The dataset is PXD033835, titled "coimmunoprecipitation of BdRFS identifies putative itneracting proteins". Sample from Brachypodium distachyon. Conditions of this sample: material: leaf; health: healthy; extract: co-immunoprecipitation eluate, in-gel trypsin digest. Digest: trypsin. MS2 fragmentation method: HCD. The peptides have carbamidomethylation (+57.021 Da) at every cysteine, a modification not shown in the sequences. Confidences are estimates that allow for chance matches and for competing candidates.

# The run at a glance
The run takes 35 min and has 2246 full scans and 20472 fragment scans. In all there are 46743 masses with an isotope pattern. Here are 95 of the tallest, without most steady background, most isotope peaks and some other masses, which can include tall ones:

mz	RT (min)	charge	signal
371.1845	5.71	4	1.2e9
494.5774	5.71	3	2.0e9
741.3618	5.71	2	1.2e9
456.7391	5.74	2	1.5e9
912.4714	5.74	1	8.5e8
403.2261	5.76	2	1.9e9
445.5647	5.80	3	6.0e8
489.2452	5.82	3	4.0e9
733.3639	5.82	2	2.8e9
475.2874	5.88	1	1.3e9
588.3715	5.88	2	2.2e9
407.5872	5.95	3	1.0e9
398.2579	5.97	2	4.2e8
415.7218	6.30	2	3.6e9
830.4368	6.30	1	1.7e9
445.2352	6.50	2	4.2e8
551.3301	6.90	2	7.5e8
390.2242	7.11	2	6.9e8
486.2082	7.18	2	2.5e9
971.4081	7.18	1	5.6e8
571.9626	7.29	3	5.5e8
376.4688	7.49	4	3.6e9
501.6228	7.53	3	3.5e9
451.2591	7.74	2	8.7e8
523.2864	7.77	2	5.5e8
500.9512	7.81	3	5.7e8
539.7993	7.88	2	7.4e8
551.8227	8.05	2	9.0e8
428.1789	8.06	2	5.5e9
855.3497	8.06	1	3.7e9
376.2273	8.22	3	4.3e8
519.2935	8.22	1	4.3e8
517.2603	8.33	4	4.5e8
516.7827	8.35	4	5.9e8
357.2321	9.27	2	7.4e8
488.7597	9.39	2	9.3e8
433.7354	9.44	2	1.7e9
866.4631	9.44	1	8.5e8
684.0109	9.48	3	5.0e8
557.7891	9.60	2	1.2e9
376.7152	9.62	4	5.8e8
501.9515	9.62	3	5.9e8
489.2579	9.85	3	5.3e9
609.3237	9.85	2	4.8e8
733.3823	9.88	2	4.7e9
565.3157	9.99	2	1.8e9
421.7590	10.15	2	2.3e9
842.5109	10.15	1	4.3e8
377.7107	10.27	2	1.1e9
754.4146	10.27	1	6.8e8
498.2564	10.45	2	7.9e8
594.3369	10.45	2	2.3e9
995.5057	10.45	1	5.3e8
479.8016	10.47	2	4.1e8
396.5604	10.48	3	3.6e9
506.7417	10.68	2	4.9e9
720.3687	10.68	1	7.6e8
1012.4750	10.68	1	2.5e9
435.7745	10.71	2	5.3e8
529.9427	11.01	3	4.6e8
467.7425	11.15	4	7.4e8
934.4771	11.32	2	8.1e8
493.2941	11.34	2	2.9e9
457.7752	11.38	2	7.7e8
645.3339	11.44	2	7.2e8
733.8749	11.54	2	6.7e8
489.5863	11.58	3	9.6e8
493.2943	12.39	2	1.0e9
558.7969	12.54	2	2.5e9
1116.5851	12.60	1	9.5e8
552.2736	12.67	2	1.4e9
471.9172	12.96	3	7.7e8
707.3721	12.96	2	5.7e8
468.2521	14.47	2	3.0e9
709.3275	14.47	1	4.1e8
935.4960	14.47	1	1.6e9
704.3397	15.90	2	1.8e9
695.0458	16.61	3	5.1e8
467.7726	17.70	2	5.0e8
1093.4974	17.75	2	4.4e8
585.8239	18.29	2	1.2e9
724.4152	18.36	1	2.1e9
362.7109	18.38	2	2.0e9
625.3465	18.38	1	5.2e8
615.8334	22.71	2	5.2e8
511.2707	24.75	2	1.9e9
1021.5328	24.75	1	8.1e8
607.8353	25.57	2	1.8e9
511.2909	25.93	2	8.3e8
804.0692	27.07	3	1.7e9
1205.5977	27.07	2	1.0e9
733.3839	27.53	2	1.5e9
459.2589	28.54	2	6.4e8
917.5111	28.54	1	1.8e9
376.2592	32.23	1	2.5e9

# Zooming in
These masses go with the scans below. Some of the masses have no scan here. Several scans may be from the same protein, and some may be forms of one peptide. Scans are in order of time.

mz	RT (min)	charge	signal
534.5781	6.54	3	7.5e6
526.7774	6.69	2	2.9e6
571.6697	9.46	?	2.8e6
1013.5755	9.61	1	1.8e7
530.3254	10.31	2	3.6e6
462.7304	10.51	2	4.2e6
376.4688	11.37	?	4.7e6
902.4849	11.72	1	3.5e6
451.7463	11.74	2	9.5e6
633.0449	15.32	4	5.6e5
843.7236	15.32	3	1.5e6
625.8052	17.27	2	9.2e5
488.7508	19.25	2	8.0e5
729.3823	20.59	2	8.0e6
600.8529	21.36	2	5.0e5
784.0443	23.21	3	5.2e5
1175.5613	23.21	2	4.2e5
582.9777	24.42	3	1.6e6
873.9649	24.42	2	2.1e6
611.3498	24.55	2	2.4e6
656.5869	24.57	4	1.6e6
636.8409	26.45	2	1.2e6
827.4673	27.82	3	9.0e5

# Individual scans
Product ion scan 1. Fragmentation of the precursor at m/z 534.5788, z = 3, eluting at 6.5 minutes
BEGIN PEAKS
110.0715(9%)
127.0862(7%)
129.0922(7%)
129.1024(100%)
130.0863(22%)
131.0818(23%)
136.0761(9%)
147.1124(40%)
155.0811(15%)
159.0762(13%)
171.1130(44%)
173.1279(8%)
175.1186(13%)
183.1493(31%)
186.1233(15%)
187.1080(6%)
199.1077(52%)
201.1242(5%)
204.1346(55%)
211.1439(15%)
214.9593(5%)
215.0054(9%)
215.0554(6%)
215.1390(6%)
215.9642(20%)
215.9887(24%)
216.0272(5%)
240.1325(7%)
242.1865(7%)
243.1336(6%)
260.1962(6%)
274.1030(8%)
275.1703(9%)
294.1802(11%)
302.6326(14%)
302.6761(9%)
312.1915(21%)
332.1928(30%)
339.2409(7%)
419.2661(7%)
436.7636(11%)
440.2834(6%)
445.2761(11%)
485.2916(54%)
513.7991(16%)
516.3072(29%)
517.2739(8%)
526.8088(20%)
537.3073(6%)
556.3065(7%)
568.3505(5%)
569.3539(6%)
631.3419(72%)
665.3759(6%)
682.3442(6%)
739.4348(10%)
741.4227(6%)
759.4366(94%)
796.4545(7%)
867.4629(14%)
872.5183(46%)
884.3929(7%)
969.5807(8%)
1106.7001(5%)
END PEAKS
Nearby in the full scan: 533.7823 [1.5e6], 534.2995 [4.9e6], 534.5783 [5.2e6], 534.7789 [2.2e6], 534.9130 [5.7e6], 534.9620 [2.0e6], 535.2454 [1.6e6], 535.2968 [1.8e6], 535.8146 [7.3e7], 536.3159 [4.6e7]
What it could be: not identified

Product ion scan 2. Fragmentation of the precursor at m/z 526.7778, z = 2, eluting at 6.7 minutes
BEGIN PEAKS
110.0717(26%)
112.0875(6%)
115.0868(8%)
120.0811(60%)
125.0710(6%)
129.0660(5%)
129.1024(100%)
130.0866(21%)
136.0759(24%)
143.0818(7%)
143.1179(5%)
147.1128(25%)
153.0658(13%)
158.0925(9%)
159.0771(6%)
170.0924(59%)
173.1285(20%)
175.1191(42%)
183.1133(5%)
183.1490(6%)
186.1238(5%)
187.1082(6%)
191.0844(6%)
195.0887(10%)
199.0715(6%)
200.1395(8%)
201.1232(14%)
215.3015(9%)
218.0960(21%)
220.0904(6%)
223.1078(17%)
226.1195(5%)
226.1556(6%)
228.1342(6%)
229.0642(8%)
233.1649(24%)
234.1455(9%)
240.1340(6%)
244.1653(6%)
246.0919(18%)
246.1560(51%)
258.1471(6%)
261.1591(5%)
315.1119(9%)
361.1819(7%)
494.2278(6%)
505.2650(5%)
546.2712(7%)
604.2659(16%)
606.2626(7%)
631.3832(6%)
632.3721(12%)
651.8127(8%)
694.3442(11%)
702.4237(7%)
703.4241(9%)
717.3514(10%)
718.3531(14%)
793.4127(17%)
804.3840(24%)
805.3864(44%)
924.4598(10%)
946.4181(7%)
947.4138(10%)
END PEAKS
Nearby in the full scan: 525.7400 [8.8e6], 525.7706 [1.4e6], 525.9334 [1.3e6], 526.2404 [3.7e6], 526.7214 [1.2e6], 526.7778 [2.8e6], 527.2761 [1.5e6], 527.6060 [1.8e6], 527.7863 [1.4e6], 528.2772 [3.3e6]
What it could be:
1. KMVSISMEK (90%)
Matched peaks:
| m/z | ion |
|---|---|
| 129.10 | y1-H2O |
| 130.09 | y1-NH3 |
| 147.11 | y1 |
| 258.15 | y2-H2O |
| 494.23 | y4 |
| 694.34 | y6 |
| 793.41 | y7 |
| 924.46 | y8 |
Probable second peptide in the scan: NMSINEDAR (2+, m/z 525.24): y1 175.12, b2 246.09, y2 246.16, y3 361.18, y5 604.27, y6 717.35, y7 804.38

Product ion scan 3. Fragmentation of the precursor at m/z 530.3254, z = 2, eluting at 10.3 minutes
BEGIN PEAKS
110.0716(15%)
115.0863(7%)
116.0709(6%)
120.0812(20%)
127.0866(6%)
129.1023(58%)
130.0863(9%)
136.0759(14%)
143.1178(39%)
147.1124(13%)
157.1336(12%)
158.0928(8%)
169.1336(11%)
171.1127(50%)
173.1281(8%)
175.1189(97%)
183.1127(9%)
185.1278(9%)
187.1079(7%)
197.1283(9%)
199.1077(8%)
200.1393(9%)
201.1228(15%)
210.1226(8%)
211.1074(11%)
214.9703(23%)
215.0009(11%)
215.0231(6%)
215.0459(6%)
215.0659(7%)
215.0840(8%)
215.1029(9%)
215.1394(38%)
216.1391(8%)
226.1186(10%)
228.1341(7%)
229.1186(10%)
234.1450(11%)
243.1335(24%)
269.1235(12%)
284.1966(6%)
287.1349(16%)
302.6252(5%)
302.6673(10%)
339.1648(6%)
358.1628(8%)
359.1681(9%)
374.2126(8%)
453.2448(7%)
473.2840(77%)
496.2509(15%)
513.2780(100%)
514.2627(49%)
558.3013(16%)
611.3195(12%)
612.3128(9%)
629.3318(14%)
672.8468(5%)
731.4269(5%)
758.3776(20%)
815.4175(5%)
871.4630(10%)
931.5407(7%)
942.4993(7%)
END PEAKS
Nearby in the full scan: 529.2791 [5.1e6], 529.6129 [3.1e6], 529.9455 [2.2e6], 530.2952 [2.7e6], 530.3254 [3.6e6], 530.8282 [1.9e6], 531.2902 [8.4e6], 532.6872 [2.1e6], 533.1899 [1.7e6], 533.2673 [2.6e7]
What it could be:
1. KSIIDVAVSK (90%)
Matched peaks:
| m/z | ion |
|---|---|
| 129.10 | y1-H2O |
| 130.09 | y1-NH3 |
| 147.11 | y1 |
| 199.11 | b2-NH3 |
| 234.15 | y2 |
| 731.43 | y7 |
| 931.54 | y9 |

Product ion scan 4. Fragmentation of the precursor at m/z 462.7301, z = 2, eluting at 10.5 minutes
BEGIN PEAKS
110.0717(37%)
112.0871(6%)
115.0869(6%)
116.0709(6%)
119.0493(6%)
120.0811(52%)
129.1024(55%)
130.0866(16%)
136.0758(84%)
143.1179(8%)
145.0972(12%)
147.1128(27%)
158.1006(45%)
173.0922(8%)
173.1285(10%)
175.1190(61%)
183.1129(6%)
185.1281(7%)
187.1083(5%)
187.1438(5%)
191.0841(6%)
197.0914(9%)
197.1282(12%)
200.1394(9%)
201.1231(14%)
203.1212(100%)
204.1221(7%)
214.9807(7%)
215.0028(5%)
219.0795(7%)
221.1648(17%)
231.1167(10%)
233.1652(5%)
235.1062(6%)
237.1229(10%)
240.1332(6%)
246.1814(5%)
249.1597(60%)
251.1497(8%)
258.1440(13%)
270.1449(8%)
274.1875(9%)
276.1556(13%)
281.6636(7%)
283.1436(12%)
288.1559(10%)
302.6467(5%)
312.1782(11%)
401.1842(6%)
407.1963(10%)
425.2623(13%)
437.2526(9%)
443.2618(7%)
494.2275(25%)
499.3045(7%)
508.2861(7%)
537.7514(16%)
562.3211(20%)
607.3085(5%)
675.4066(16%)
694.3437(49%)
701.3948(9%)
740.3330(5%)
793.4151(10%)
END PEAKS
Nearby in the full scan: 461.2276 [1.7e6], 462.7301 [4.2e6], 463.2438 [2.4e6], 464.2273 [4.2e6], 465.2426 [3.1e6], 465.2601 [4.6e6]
Compared with scan 2, this peptide measures about 128.10 Da lighter. Recurring here: that scan's y1, y4, y6 and y7.
What it could be:
1. MVSISMEK (99%)
Matched peaks:
| m/z | ion |
|---|---|
| 129.10 | y1-H2O |
| 130.09 | y1-NH3 |
| 147.11 | y1 |
| 203.12 | a2 |
| 204.12 | a2 M+1 |
| 231.12 | b2 |
| 258.14 | y2-H2O |
| 270.14 | int(SIS-H2O) |
| 276.16 | y2 |
| 288.16 | int(SIS) |
| 407.20 | y3 |
| 494.23 | y4 |
| 607.31 | y5 |
| 694.34 | y6 |
| 793.42 | y7 |

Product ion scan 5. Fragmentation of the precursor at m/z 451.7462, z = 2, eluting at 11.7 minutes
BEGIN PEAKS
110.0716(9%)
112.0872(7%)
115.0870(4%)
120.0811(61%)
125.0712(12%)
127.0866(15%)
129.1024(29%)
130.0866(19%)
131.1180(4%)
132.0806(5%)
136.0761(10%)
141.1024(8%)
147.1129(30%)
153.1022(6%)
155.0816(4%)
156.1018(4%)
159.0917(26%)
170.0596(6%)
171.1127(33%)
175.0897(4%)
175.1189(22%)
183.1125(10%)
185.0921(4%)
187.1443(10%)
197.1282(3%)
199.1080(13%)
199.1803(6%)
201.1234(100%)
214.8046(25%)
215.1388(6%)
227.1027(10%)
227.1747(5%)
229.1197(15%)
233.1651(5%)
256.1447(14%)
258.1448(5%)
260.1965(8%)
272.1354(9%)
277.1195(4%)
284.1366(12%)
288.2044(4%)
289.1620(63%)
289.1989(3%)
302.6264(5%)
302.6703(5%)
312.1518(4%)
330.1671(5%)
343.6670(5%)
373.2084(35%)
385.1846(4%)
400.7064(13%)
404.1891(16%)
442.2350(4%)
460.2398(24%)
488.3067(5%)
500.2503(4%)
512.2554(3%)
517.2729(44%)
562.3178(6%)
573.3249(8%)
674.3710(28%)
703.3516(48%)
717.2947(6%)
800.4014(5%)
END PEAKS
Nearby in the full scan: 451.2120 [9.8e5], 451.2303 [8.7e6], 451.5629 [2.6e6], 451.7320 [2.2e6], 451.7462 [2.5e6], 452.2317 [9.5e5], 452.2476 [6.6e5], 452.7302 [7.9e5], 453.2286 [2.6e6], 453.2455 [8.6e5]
What it could be:
1. DLTLSPEK (99%)
Matched peaks:
| m/z | ion |
|---|---|
| 129.10 | y1-H2O |
| 130.09 | y1-NH3 |
| 147.11 | y1 |
| 201.12 | a2 |
| 229.12 | b2 |
| 258.14 | y2-H2O |
| 312.15 | b3-H2O |
| 330.17 | b3 |
| 373.21 | y3 |
| 460.24 | y4 |
| 573.32 | y5 |
| 674.37 | y6 |

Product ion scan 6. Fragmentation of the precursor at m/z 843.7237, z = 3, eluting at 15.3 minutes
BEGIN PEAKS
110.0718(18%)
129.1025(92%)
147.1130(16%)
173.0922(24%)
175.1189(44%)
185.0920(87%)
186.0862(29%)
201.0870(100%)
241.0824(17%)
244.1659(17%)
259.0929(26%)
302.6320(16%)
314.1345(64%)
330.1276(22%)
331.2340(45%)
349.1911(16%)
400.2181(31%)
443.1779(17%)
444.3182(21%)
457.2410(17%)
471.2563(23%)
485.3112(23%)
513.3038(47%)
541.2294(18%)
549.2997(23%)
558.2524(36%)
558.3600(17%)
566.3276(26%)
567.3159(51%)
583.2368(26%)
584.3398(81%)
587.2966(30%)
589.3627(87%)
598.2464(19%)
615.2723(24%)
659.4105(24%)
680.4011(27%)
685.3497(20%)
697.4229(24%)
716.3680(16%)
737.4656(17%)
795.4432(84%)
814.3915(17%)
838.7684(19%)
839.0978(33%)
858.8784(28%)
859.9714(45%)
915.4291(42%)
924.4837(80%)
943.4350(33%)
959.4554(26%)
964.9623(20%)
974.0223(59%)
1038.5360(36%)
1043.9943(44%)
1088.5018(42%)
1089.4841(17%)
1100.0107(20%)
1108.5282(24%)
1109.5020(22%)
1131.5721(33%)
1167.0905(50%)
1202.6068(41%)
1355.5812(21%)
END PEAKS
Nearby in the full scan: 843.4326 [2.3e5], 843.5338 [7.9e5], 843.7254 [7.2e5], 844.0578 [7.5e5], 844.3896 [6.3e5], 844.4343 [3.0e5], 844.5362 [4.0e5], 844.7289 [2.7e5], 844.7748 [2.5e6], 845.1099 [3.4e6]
What it could be:
1. (ac)-AAEEGTVIACHNKQEFDTHMAK (90%)
Matched peaks:
| m/z | ion |
|---|---|
| 110.07 | H immonium |
| 129.10 | y1-H2O |
| 147.11 | y1 |
| 185.09 | b2 |
| 314.13 | b3 |
| 330.13 | int(AEE) |
| 349.19 | y3 |
| 443.18 | b4 |
| 583.24 | b6-H2O |
| 587.30 | y5 |
| 858.88 | y14++ |
| 915.43 | y15++ |
| 964.96 | y16++ |
| 1043.99 | y18++ |
| 1100.01 | y19-NH3++ |
| 1108.53 | y19++ |

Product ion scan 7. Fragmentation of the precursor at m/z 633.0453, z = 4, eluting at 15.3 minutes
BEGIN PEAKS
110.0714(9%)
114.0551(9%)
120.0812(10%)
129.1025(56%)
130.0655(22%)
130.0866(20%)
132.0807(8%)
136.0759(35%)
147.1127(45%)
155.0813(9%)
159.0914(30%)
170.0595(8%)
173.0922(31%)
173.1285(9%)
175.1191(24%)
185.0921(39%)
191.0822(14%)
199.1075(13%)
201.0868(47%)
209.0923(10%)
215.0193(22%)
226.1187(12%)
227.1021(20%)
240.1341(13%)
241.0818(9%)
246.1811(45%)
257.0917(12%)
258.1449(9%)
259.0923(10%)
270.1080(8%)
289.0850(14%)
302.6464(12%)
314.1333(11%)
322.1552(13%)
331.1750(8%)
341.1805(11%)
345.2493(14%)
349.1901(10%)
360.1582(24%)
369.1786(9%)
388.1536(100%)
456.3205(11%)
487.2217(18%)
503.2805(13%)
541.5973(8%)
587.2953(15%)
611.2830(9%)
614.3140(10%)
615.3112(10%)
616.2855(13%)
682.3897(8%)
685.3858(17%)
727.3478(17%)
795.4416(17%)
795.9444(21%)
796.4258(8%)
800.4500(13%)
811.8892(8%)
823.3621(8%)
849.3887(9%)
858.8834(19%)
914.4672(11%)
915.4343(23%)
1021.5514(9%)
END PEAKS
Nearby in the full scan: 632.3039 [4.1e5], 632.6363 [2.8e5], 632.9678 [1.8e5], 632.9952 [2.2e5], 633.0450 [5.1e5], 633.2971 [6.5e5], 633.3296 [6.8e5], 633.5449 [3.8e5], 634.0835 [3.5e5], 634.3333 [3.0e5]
Same neutral mass as scan 6, at another charge and at about the same time. Recurring here: that scan's b2, b3, y1, y3, y5, y14++ and y15++.
What it could be:
1. (ac)-AAEEGTVIACHNKQEFDTHMAK (90%)
Matched peaks:
| m/z | ion |
|---|---|
| 110.07 | H immonium |
| 114.06 | b1 |
| 120.08 | F immonium |
| 129.10 | y1-H2O |
| 130.09 | y1-NH3 |
| 147.11 | y1 |
| 185.09 | b2 |
| 240.13 | int(GTV-H2O) |
| 258.14 | int(GTV) |
| 314.13 | b3 |
| 349.19 | y3 |
| 587.30 | y5 |
| 823.36 | y13++ |
| 849.39 | y7 |
| 858.88 | y14++ |
| 915.43 | y15++ |

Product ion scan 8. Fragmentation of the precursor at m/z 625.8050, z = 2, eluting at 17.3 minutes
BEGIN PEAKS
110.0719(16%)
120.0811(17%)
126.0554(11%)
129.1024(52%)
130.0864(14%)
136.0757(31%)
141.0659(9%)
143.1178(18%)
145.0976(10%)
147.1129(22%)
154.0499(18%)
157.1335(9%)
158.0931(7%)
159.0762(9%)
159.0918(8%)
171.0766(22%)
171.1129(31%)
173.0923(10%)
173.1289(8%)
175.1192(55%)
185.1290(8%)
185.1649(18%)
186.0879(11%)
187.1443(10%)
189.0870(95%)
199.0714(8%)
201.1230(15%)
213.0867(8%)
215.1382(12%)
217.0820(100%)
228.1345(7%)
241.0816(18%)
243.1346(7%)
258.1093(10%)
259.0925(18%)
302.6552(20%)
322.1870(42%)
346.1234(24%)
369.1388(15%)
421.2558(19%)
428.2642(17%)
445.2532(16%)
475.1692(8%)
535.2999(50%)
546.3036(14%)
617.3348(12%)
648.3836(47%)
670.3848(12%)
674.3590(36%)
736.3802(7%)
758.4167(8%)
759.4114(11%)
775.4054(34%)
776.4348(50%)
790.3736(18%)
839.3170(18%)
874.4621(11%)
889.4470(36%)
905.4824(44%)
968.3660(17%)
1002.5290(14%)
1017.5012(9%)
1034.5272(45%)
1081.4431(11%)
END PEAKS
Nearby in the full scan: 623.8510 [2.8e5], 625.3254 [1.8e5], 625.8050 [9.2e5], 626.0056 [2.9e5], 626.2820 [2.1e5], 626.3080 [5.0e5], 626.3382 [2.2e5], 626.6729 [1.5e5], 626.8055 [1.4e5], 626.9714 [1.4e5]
What it could be:
1. SEEEQLNVFR (99%)
Matched peaks:
| m/z | ion |
|---|---|
| 120.08 | F immonium |
| 158.09 | y1-NH3 |
| 175.12 | y1 |
| 189.09 | a2 |
| 199.07 | b2-H2O |
| 217.08 | b2 |
| 228.13 | int(LN) |
| 241.08 | int(EE-H2O) |
| 258.11 | int(EQ) |
| 259.09 | int(EE) |
| 322.19 | y2 |
| 346.12 | b3 |
| 421.26 | y3 |
| 475.17 | b4 |
| 535.30 | y4 |
| 648.38 | y5 |
| 759.41 | y6-NH3 |
| 776.43 | y6 |
| 905.48 | y7 |
| 1017.50 | y8-NH3 |
| 1034.53 | y8 |

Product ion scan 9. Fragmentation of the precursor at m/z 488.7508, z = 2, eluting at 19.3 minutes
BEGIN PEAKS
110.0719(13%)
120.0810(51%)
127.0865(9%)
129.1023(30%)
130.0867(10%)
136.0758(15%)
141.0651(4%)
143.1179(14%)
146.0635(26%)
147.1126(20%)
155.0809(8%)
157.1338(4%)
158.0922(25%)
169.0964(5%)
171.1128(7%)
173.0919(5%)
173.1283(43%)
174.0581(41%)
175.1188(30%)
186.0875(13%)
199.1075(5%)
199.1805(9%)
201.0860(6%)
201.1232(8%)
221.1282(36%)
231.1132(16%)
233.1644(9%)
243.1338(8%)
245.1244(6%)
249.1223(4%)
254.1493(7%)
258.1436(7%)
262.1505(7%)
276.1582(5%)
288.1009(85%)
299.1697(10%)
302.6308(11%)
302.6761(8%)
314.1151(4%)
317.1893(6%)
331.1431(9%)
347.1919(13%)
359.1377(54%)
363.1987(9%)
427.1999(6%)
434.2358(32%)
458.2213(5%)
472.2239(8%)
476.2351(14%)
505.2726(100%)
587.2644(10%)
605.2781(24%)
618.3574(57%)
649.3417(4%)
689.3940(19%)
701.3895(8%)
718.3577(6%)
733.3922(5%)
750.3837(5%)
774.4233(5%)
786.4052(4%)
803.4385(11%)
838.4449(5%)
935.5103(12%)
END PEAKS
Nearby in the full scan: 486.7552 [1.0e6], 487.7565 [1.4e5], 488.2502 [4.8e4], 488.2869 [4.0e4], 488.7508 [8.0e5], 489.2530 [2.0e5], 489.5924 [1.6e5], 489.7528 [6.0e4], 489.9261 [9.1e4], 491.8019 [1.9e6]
What it could be:
1. (ac)-MNALAATSR (99%)
Matched peaks:
| m/z | ion |
|---|---|
| 146.06 | a1 |
| 155.08 | int(AT-H2O) |
| 158.09 | y1-NH3 |
| 173.09 | int(AT) |
| 174.06 | b1 |
| 175.12 | y1 |
| 186.09 | int(NA) |
| 245.12 | y2-NH3 |
| 262.15 | y2 |
| 288.10 | b2 |
| 299.17 | int(NAL) |
| 331.14 | a3 |
| 359.14 | b3 |
| 363.20 | y3 |
| 434.24 | y4 |
| 472.22 | b4 |
| 505.27 | y5 |
| 618.36 | y6 |
| 689.39 | y7 |
| 786.41 | y8-NH3 |
| 803.44 | y8 |

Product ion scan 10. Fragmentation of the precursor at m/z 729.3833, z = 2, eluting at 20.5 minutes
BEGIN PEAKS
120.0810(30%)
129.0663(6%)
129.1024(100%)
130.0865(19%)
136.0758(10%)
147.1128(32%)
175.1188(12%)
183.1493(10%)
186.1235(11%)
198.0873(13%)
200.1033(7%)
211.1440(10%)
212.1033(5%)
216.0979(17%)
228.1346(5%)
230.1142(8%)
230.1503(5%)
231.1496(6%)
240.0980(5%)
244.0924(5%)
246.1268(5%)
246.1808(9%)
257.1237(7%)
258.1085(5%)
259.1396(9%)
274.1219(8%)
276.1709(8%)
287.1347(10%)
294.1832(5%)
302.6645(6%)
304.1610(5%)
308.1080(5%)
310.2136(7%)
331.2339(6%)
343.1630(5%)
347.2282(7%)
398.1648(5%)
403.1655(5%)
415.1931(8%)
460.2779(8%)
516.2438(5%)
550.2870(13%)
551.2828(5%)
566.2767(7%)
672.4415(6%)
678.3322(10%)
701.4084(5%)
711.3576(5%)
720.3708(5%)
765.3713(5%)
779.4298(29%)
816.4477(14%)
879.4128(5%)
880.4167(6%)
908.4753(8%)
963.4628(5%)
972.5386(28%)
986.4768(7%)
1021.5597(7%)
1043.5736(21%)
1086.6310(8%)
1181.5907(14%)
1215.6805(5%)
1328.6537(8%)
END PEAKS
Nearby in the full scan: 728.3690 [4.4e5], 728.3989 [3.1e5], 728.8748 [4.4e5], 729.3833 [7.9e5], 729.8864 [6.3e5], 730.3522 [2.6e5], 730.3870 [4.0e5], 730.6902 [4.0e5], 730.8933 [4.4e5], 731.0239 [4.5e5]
What it could be:
1. ASGAQAGVDAAVEALK (99%)
Matched peaks:
| m/z | ion |
|---|---|
| 129.10 | y1-H2O |
| 130.09 | y1-NH3 |
| 147.11 | y1 |
| 198.09 | b3-H2O |
| 216.10 | b3 |
| 228.13 | int(AGV) |
| 257.12 | int(GAQ) |
| 258.11 | int(DAA) |
| 259.14 | a4 |
| 287.13 | b4 |
| 331.23 | y3 |
| 343.16 | int(AGVD) |
| 398.16 | b5-NH3 |
| 415.19 | b5 |
| 460.28 | y4 |
| 720.37 | prec-H2O++ |
| 816.45 | y8 |
| 972.54 | y10 |
| 1043.57 | y11 |
Probable second peptide in the scan: KFCLEPTSFTVK (2+, m/z 728.88): y2 246.18, b2 276.17, y3 347.23, b5 678.33, y7 779.43, y8 908.48, b8 963.46, y9 1021.56, y10 1181.59, y11 1328.65

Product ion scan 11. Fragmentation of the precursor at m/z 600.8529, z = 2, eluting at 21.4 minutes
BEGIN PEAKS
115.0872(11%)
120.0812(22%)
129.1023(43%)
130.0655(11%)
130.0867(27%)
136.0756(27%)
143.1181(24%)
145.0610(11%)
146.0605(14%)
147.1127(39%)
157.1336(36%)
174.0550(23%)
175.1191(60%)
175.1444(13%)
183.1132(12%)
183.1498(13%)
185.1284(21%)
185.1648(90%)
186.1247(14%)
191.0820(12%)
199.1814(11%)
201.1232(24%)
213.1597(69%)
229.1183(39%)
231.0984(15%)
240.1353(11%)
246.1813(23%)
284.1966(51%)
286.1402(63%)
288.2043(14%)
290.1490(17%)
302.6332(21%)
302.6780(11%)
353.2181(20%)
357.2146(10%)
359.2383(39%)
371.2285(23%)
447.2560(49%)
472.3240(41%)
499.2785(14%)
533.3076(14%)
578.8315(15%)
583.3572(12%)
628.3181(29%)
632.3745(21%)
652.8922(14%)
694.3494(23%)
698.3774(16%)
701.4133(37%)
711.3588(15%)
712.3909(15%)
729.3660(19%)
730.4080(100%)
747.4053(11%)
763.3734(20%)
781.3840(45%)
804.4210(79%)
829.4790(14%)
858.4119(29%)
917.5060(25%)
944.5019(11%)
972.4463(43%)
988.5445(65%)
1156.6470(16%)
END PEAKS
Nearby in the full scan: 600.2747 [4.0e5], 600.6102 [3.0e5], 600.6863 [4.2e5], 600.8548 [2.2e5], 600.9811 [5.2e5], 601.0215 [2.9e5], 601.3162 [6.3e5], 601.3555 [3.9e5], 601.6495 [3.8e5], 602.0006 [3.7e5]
What it could be:
1. VIAIGDVTGSIR (99%)
Matched peaks:
| m/z | ion |
|---|---|
| 175.12 | y1 |
| 185.16 | a2 |
| 213.16 | b2 |
| 284.20 | b3 |
| 286.14 | int(IGD) |
| 288.20 | y2 |
| 533.31 | y5 |
| 632.37 | y6 |
| 747.41 | y7 |
| 804.42 | y8 |
| 917.51 | y9 |
| 988.54 | y10 |

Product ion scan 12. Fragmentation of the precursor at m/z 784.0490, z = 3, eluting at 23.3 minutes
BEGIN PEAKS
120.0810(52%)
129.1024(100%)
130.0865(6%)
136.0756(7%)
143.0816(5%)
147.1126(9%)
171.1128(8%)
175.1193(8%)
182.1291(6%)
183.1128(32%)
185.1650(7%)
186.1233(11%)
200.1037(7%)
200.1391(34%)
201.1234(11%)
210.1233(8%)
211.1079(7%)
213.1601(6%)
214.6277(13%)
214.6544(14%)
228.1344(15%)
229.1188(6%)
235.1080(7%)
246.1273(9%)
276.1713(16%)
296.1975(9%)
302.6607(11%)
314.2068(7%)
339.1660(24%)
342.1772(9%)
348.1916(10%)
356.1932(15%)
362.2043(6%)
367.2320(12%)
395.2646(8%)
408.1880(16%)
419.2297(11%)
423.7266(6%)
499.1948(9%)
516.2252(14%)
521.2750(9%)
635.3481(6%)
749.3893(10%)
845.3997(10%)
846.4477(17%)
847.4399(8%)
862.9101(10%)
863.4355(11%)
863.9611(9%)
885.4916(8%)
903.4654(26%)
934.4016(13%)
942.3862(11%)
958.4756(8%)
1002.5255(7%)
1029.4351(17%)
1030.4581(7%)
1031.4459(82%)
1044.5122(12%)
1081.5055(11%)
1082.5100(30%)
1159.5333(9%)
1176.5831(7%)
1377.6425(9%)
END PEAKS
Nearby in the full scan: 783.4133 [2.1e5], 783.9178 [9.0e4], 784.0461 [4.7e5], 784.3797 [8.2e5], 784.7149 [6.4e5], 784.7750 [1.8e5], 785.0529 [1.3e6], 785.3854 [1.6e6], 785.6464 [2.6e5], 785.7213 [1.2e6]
What it could be:
1. AAAQTEDGPCVTFVGPGGAGNFVK (90%)
Matched peaks:
| m/z | ion |
|---|---|
| 120.08 | F immonium |
| 129.10 | y1-H2O |
| 130.09 | y1-NH3 |
| 143.08 | b2 |
| 147.11 | y1 |
| 186.12 | a3 |
| 342.18 | b4 |
| 423.73 | y9++ |
| 635.35 | y6 |
| 749.39 | y8 |
| 846.45 | y9 |
| 903.47 | y10 |
| 1002.53 | y11 |

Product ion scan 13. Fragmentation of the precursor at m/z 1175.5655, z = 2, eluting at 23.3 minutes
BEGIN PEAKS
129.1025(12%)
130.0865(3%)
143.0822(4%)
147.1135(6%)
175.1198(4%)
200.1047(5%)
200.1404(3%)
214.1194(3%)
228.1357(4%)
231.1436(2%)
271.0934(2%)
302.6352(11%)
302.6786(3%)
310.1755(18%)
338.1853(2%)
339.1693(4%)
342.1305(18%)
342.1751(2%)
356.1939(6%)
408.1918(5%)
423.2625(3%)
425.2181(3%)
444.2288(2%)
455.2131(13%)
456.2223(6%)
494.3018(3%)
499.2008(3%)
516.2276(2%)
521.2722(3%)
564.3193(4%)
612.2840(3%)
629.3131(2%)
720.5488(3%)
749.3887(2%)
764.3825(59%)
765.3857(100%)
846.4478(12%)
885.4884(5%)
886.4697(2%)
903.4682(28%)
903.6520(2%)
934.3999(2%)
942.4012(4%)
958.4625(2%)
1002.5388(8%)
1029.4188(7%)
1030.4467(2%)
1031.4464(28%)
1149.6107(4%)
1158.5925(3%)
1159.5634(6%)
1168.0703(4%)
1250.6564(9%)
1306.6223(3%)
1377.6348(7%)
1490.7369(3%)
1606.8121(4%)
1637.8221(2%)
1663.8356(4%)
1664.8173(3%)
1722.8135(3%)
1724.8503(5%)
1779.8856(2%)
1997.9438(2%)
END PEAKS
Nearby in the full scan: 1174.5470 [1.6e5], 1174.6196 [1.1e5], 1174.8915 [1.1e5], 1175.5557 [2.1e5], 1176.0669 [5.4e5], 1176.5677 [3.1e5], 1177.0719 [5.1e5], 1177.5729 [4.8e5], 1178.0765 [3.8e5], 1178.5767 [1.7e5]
Same neutral mass as scan 12, in a different charge state and at about the same time. Shared peaks include scan 12's b2, b4, y1, y8, y9, y10 and y11.
What it could be:
1. AAAQTEDGPCVTFVGPGGAGNFVK (99%)
Matched peaks:
| m/z | ion |
|---|---|
| 129.10 | y1-H2O |
| 130.09 | y1-NH3 |
| 143.08 | b2 |
| 147.11 | y1 |
| 214.12 | b3 |
| 342.18 | b4 |
| 425.22 | b5-H2O |
| 564.32 | y5 |
| 749.39 | y8 |
| 846.45 | y9 |
| 903.47 | y10 |
| 1002.54 | y11 |
| 1149.61 | y12 |
| 1250.66 | y13 |
| 1606.81 | y16 |
| 1663.84 | y17 |

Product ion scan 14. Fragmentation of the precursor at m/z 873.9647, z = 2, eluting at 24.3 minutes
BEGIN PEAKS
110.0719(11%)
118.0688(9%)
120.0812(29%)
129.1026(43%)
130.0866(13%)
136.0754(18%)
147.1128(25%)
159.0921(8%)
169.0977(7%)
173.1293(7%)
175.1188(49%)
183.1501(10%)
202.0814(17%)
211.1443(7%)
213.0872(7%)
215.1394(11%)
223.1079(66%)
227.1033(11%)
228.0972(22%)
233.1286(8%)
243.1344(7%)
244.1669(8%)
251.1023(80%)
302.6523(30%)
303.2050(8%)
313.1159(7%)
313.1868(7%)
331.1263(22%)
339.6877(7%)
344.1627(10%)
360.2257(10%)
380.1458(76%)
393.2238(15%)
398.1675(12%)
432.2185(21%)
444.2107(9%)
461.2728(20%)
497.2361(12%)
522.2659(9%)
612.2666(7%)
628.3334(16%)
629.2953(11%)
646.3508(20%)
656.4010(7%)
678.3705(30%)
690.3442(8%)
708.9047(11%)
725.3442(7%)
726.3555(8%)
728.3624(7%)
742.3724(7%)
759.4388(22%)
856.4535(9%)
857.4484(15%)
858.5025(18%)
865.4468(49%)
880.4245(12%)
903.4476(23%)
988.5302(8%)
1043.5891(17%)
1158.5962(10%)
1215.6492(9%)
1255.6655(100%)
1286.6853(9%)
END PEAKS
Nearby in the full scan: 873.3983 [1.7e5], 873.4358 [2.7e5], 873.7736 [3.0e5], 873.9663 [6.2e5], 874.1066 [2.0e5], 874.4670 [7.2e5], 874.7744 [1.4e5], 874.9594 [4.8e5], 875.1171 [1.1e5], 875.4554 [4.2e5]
What it could be:
1. NSELANLIVDREFAR (99%)
Matched peaks:
| m/z | ion |
|---|---|
| 120.08 | F immonium |
| 175.12 | y1 |
| 202.08 | b2 |
| 313.12 | b3-H2O |
| 331.13 | b3 |
| 393.22 | y3 |
| 444.21 | b4 |
| 497.24 | b5-H2O |
| 522.27 | y4 |
| 612.27 | b6-NH3 |
| 629.30 | b6 |
| 678.37 | y5 |
| 708.90 | y12++ |
| 725.34 | b7-NH3 |
| 742.37 | b7 |
| 865.45 | prec-NH3++ |
| 988.53 | y8-NH3 |
| 1215.65 | y10-NH3 |
| 1286.69 | y11-NH3 |

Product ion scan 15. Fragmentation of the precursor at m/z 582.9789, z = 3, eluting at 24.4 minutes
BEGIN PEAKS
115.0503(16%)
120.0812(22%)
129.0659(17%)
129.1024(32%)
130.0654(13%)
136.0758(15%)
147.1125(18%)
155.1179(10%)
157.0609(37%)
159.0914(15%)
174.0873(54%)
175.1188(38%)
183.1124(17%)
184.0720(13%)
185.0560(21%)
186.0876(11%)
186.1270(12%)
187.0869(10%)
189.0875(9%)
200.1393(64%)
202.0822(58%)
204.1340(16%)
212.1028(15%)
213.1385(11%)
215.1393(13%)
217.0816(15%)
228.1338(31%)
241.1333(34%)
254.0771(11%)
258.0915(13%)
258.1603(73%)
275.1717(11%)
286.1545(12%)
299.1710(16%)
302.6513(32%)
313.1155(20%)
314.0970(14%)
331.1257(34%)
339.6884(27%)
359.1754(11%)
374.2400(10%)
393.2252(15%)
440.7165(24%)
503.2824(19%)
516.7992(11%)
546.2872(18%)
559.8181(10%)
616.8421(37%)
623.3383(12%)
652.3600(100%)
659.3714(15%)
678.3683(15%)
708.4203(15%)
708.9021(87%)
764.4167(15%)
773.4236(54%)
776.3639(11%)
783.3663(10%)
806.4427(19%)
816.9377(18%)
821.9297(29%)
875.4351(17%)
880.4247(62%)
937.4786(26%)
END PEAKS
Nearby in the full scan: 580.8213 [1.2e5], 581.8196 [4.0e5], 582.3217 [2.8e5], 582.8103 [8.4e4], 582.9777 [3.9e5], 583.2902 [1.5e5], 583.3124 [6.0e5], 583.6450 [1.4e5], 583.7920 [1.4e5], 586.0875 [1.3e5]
The same neutral mass as scan 14, in a different charge state and at about the same time. Recurring here: scan 14's b2, b3, y1, y3, y5 and y12++.
What it could be:
1. NSELANLIVDREFAR (99%)
Matched peaks:
| m/z | ion |
|---|---|
| 120.08 | F immonium |
| 174.09 | a2 |
| 175.12 | y1 |
| 184.07 | b2-H2O |
| 185.06 | b2-NH3 |
| 186.09 | int(AN) |
| 189.09 | int(SE-CO) |
| 200.14 | int(NL-CO) |
| 202.08 | b2 |
| 217.08 | int(SE) |
| 228.13 | int(NL) |
| 299.17 | int(LAN) |
| 313.12 | b3-H2O |
| 314.10 | b3-NH3 |
| 331.13 | b3 |
| 339.69 | y5++ |
| 393.23 | y3 |
| 503.28 | y8++ |
| 559.82 | y9++ |
| 616.84 | y10++ |
| 652.36 | y11++ |
| 678.37 | y5 |
| 708.90 | y12++ |
| 764.42 | y13-H2O++ |
| 773.42 | y13++ |
| 776.36 | y6-NH3 |
| 816.94 | y14++ |
| 875.44 | y7-NH3 |

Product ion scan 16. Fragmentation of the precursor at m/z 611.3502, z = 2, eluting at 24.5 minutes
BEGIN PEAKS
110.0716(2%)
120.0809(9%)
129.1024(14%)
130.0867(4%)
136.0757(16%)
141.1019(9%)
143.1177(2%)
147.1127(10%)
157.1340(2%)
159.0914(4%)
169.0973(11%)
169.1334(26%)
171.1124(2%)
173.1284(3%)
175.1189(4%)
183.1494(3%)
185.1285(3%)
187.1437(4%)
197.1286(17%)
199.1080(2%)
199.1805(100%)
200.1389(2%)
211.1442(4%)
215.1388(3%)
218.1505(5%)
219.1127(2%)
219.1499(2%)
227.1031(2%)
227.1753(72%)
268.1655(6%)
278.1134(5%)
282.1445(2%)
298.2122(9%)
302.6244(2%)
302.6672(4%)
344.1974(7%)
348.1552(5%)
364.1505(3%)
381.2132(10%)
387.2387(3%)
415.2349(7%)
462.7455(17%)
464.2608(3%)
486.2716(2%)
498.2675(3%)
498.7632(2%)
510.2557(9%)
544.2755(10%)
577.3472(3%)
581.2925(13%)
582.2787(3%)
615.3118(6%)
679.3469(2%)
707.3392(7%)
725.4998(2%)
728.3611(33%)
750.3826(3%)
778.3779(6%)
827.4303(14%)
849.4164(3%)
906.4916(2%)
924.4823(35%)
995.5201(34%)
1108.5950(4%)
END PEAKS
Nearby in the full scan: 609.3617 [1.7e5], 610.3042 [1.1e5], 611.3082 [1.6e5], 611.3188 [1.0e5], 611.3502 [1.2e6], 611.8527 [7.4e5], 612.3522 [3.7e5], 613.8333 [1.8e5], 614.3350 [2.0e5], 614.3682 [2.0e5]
What it could be:
1. IIAPVFAEYAK (99%)
Matched peaks:
| m/z | ion |
|---|---|
| 120.08 | F immonium |
| 129.10 | y1-H2O |
| 130.09 | y1-NH3 |
| 136.08 | Y immonium |
| 141.10 | int(AP-CO) |
| 147.11 | y1 |
| 157.13 | int(IA-CO) |
| 169.10 | int(AP) |
| 169.13 | int(PV-CO) |
| 185.13 | int(IA) |
| 197.13 | int(PV) |
| 199.18 | a2 |
| 200.14 | y2-H2O |
| 218.15 | y2 |
| 219.11 | int(FA) |
| 227.18 | b2 |
| 268.17 | int(APV) |
| 282.14 | y5-H2O++ |
| 298.21 | b3 |
| 344.20 | int(PVF) |
| 348.16 | int(FAE) |
| 364.15 | int(AEY) |
| 381.21 | y3 |
| 415.23 | int(APVF) |
| 462.75 | y8++ |
| 498.27 | y9++ |
| 510.26 | y4 |
| 544.28 | int(PVFAE) |
| 581.29 | y5 |
| 707.34 | int(PVFAEY) |
| 728.36 | y6 |
| 827.43 | y7 |
| 924.48 | y8 |
| 995.52 | y9 |
| 1108.60 | y10 |

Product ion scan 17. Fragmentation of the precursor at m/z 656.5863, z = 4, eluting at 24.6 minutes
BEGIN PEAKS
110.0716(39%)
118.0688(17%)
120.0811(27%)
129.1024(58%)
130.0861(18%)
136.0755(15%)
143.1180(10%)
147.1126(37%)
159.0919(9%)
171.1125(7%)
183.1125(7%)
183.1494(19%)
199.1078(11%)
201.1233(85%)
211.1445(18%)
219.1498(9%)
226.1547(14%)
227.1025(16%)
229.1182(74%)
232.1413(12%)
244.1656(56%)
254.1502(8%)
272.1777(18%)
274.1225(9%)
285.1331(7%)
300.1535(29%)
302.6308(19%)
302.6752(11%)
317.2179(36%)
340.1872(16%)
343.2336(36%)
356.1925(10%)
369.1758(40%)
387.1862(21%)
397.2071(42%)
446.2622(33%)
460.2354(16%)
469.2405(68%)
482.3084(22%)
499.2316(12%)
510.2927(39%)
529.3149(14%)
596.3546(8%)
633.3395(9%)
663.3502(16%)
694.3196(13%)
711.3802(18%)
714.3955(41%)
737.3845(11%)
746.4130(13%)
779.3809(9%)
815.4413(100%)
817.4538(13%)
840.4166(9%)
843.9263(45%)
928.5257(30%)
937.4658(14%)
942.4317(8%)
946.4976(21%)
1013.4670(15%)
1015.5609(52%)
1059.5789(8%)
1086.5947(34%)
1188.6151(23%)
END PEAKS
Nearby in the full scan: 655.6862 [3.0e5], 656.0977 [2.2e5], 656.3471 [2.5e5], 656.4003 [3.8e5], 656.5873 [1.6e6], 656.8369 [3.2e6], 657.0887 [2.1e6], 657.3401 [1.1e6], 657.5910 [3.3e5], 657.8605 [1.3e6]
What it could be:
1. VREFTLAEIEHFVDPEDKSHPK (99%)
Matched peaks:
| m/z | ion |
|---|---|
| 110.07 | H immonium |
| 120.08 | b2-NH3++ |
| 129.10 | y1-H2O |
| 130.09 | y1-NH3 |
| 147.11 | y1 |
| 226.15 | y2-H2O |
| 244.17 | y2 |
| 356.19 | y6++ |
| 460.24 | y8-H2O++ |
| 469.24 | y8++ |
| 499.23 | int(HFVD) |
| 596.35 | y5 |
| 633.34 | b5 |
| 663.35 | b11++ |
| 694.32 | int(PEDKSH) |
| 711.38 | y6 |
| 746.41 | b6 |
| 817.45 | b7 |
| 840.42 | y7 |
| 843.93 | b14++ |
| 937.47 | y8 |
| 946.50 | b8 |
| 1059.58 | b9 |
| 1188.62 | b10 |

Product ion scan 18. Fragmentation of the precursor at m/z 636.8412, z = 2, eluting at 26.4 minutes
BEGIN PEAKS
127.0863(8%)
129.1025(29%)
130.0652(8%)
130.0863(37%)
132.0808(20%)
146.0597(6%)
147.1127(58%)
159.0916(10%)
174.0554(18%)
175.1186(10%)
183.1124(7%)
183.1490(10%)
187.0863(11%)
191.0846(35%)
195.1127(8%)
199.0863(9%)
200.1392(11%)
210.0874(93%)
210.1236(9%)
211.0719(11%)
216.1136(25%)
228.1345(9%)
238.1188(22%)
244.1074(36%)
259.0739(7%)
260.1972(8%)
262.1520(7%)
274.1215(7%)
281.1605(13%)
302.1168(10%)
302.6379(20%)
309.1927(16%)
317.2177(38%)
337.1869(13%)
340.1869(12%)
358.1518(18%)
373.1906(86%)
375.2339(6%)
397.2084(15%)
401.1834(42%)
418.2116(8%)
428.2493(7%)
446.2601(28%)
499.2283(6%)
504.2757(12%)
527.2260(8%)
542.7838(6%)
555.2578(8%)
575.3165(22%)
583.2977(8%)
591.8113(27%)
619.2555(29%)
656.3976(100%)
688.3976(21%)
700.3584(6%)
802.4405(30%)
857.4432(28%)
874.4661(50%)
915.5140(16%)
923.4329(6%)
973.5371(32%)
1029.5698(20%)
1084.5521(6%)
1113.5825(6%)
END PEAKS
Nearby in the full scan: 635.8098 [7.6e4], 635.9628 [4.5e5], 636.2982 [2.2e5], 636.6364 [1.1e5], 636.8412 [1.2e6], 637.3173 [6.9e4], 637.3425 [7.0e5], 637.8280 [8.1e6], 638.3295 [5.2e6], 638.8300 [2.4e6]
What it could be:
1. GWNLNLAELSR (99%)
Matched peaks:
| m/z | ion |
|---|---|
| 159.09 | W immonium |
| 175.12 | y1 |
| 216.11 | a2 |
| 244.11 | b2 |
| 262.15 | y2 |
| 358.15 | b3 |
| 375.23 | y3 |
| 504.28 | y4 |
| 575.32 | y5 |
| 688.40 | y6 |
| 802.44 | y7 |
| 915.51 | y8 |
| 1029.57 | y9 |

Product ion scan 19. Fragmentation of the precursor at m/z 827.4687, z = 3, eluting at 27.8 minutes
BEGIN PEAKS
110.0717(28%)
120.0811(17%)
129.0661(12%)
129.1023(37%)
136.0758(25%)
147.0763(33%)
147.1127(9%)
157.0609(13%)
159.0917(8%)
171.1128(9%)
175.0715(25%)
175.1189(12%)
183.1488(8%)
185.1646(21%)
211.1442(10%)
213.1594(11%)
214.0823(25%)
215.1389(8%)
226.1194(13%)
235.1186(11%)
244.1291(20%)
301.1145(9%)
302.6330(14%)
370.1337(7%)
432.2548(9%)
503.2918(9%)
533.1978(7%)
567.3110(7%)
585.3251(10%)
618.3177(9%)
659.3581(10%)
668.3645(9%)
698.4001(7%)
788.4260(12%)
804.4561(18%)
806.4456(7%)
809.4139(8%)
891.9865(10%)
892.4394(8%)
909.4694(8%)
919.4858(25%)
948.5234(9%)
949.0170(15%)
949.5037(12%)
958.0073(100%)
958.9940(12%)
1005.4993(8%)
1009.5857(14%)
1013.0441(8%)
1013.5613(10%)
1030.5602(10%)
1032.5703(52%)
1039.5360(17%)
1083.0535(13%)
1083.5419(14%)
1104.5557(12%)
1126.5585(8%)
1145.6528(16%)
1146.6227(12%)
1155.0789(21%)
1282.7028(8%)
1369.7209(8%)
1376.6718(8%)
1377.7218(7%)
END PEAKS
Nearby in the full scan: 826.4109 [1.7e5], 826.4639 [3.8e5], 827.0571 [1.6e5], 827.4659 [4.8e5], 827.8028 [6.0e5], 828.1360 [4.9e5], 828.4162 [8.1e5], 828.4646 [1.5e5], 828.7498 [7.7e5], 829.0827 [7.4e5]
What it could be:
1. VLDKELTAAGISHIIDTTGISIGR (99%)
Matched peaks:
| m/z | ion |
|---|---|
| 110.07 | H immonium |
| 175.12 | y1 |
| 185.16 | a2 |
| 213.16 | b2 |
| 226.12 | int(TAA-H2O) |
| 244.13 | int(TAA) |
| 432.25 | y4 |
| 567.31 | b5-H2O |
| 585.33 | b5 |
| 659.36 | b13-H2O++ |
| 668.36 | b13++ |
| 698.40 | b6 |
| 804.46 | y8 |
| 891.99 | y18++ |
| 919.49 | y9 |
| 948.52 | y19++ |
| 949.02 | y19++ M+1 |
| 1013.04 | y20++ |
| 1032.57 | y10 |
| 1145.65 | y11 |
| 1282.70 | y12 |
| 1369.72 | y13 |

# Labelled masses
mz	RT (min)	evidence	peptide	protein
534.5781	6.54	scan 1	unknown	-
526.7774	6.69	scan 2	KMVSISMEK	glycine--tRNA ligase (A0A0Q3FLU4)
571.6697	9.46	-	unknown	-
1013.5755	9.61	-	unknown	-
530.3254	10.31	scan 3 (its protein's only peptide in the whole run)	KSIIDVAVSK	Branched-chain-amino-acid aminotransferase (I1I5Z3) (rests on one peptide)
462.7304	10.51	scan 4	MVSISMEK	glycine--tRNA ligase (A0A0Q3FLU4)
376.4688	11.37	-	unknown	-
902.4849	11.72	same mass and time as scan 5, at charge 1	DLTLSPEK	glycine--tRNA ligase (A0A0Q3FLU4)
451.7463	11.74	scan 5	DLTLSPEK	glycine--tRNA ligase (A0A0Q3FLU4)
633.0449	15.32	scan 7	(ac)-AAEEGTVIACHNKQEFDTHMAK	Thioredoxin (I1H2Z2)
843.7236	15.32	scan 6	(ac)-AAEEGTVIACHNKQEFDTHMAK	Thioredoxin (I1H2Z2)
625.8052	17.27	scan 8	SEEEQLNVFR	glycine--tRNA ligase (A0A0Q3FLU4)
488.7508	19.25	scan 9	(ac)-MNALAATSR	Glutamate dehydrogenase (I1J084)
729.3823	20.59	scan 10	ASGAQAGVDAAVEALK	glycine--tRNA ligase (A0A0Q3FLU4)
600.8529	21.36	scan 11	VIAIGDVTGSIR	Glutamate dehydrogenase (I1J084)
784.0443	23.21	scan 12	AAAQTEDGPCVTFVGPGGAGNFVK	6-phosphogluconate dehydrogenase, decarboxylating (A0A2K2DRD6)
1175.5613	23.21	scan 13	AAAQTEDGPCVTFVGPGGAGNFVK	6-phosphogluconate dehydrogenase, decarboxylating (A0A2K2DRD6)
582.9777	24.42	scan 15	NSELANLIVDREFAR	6-phosphogluconate dehydrogenase, decarboxylating (A0A2K2DRD6)
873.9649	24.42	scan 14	NSELANLIVDREFAR	6-phosphogluconate dehydrogenase, decarboxylating (A0A2K2DRD6)
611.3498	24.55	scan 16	IIAPVFAEYAK	Thioredoxin (I1H2Z2)
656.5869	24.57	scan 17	VREFTLAEIEHFVDPEDKSHPK	glycine--tRNA ligase (A0A0Q3FLU4)
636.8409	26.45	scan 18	GWNLNLAELSR	6-phosphogluconate dehydrogenase, decarboxylating (A0A2K2DRD6)
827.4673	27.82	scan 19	VLDKELTAAGISHIIDTTGISIGR	glycine--tRNA ligase (A0A0Q3FLU4)

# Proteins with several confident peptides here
- Scans 2, 4, 5, 8, 10, 17 and 19: 7 peptides of glycine--tRNA ligase (LOC100824721, A0A0Q3FLU4). These scans cover residues 82-97, 234-241, 349-370, 562-570, 608-617 and 644-667 of its 739 residues.
- Scans 6, 7 and 16: 2 peptides of Thioredoxin (LOC100825640, I1H2Z2). These scans cover residues 2-23 and 45-55 of its 118 residues.
- Scans 9 and 11: 2 peptides of Glutamate dehydrogenase (LOC100828452, I1J084). These scans cover residues 1-9 and 232-243 of its 411 residues.
- Scans 12, 13, 14, 15 and 18: 3 peptides of 6-phosphogluconate dehydrogenase, decarboxylating (BRADI_1g54350v3, A0A2K2DRD6). These scans cover residues 257-280, 455-465 and 488-502 of its 581 residues.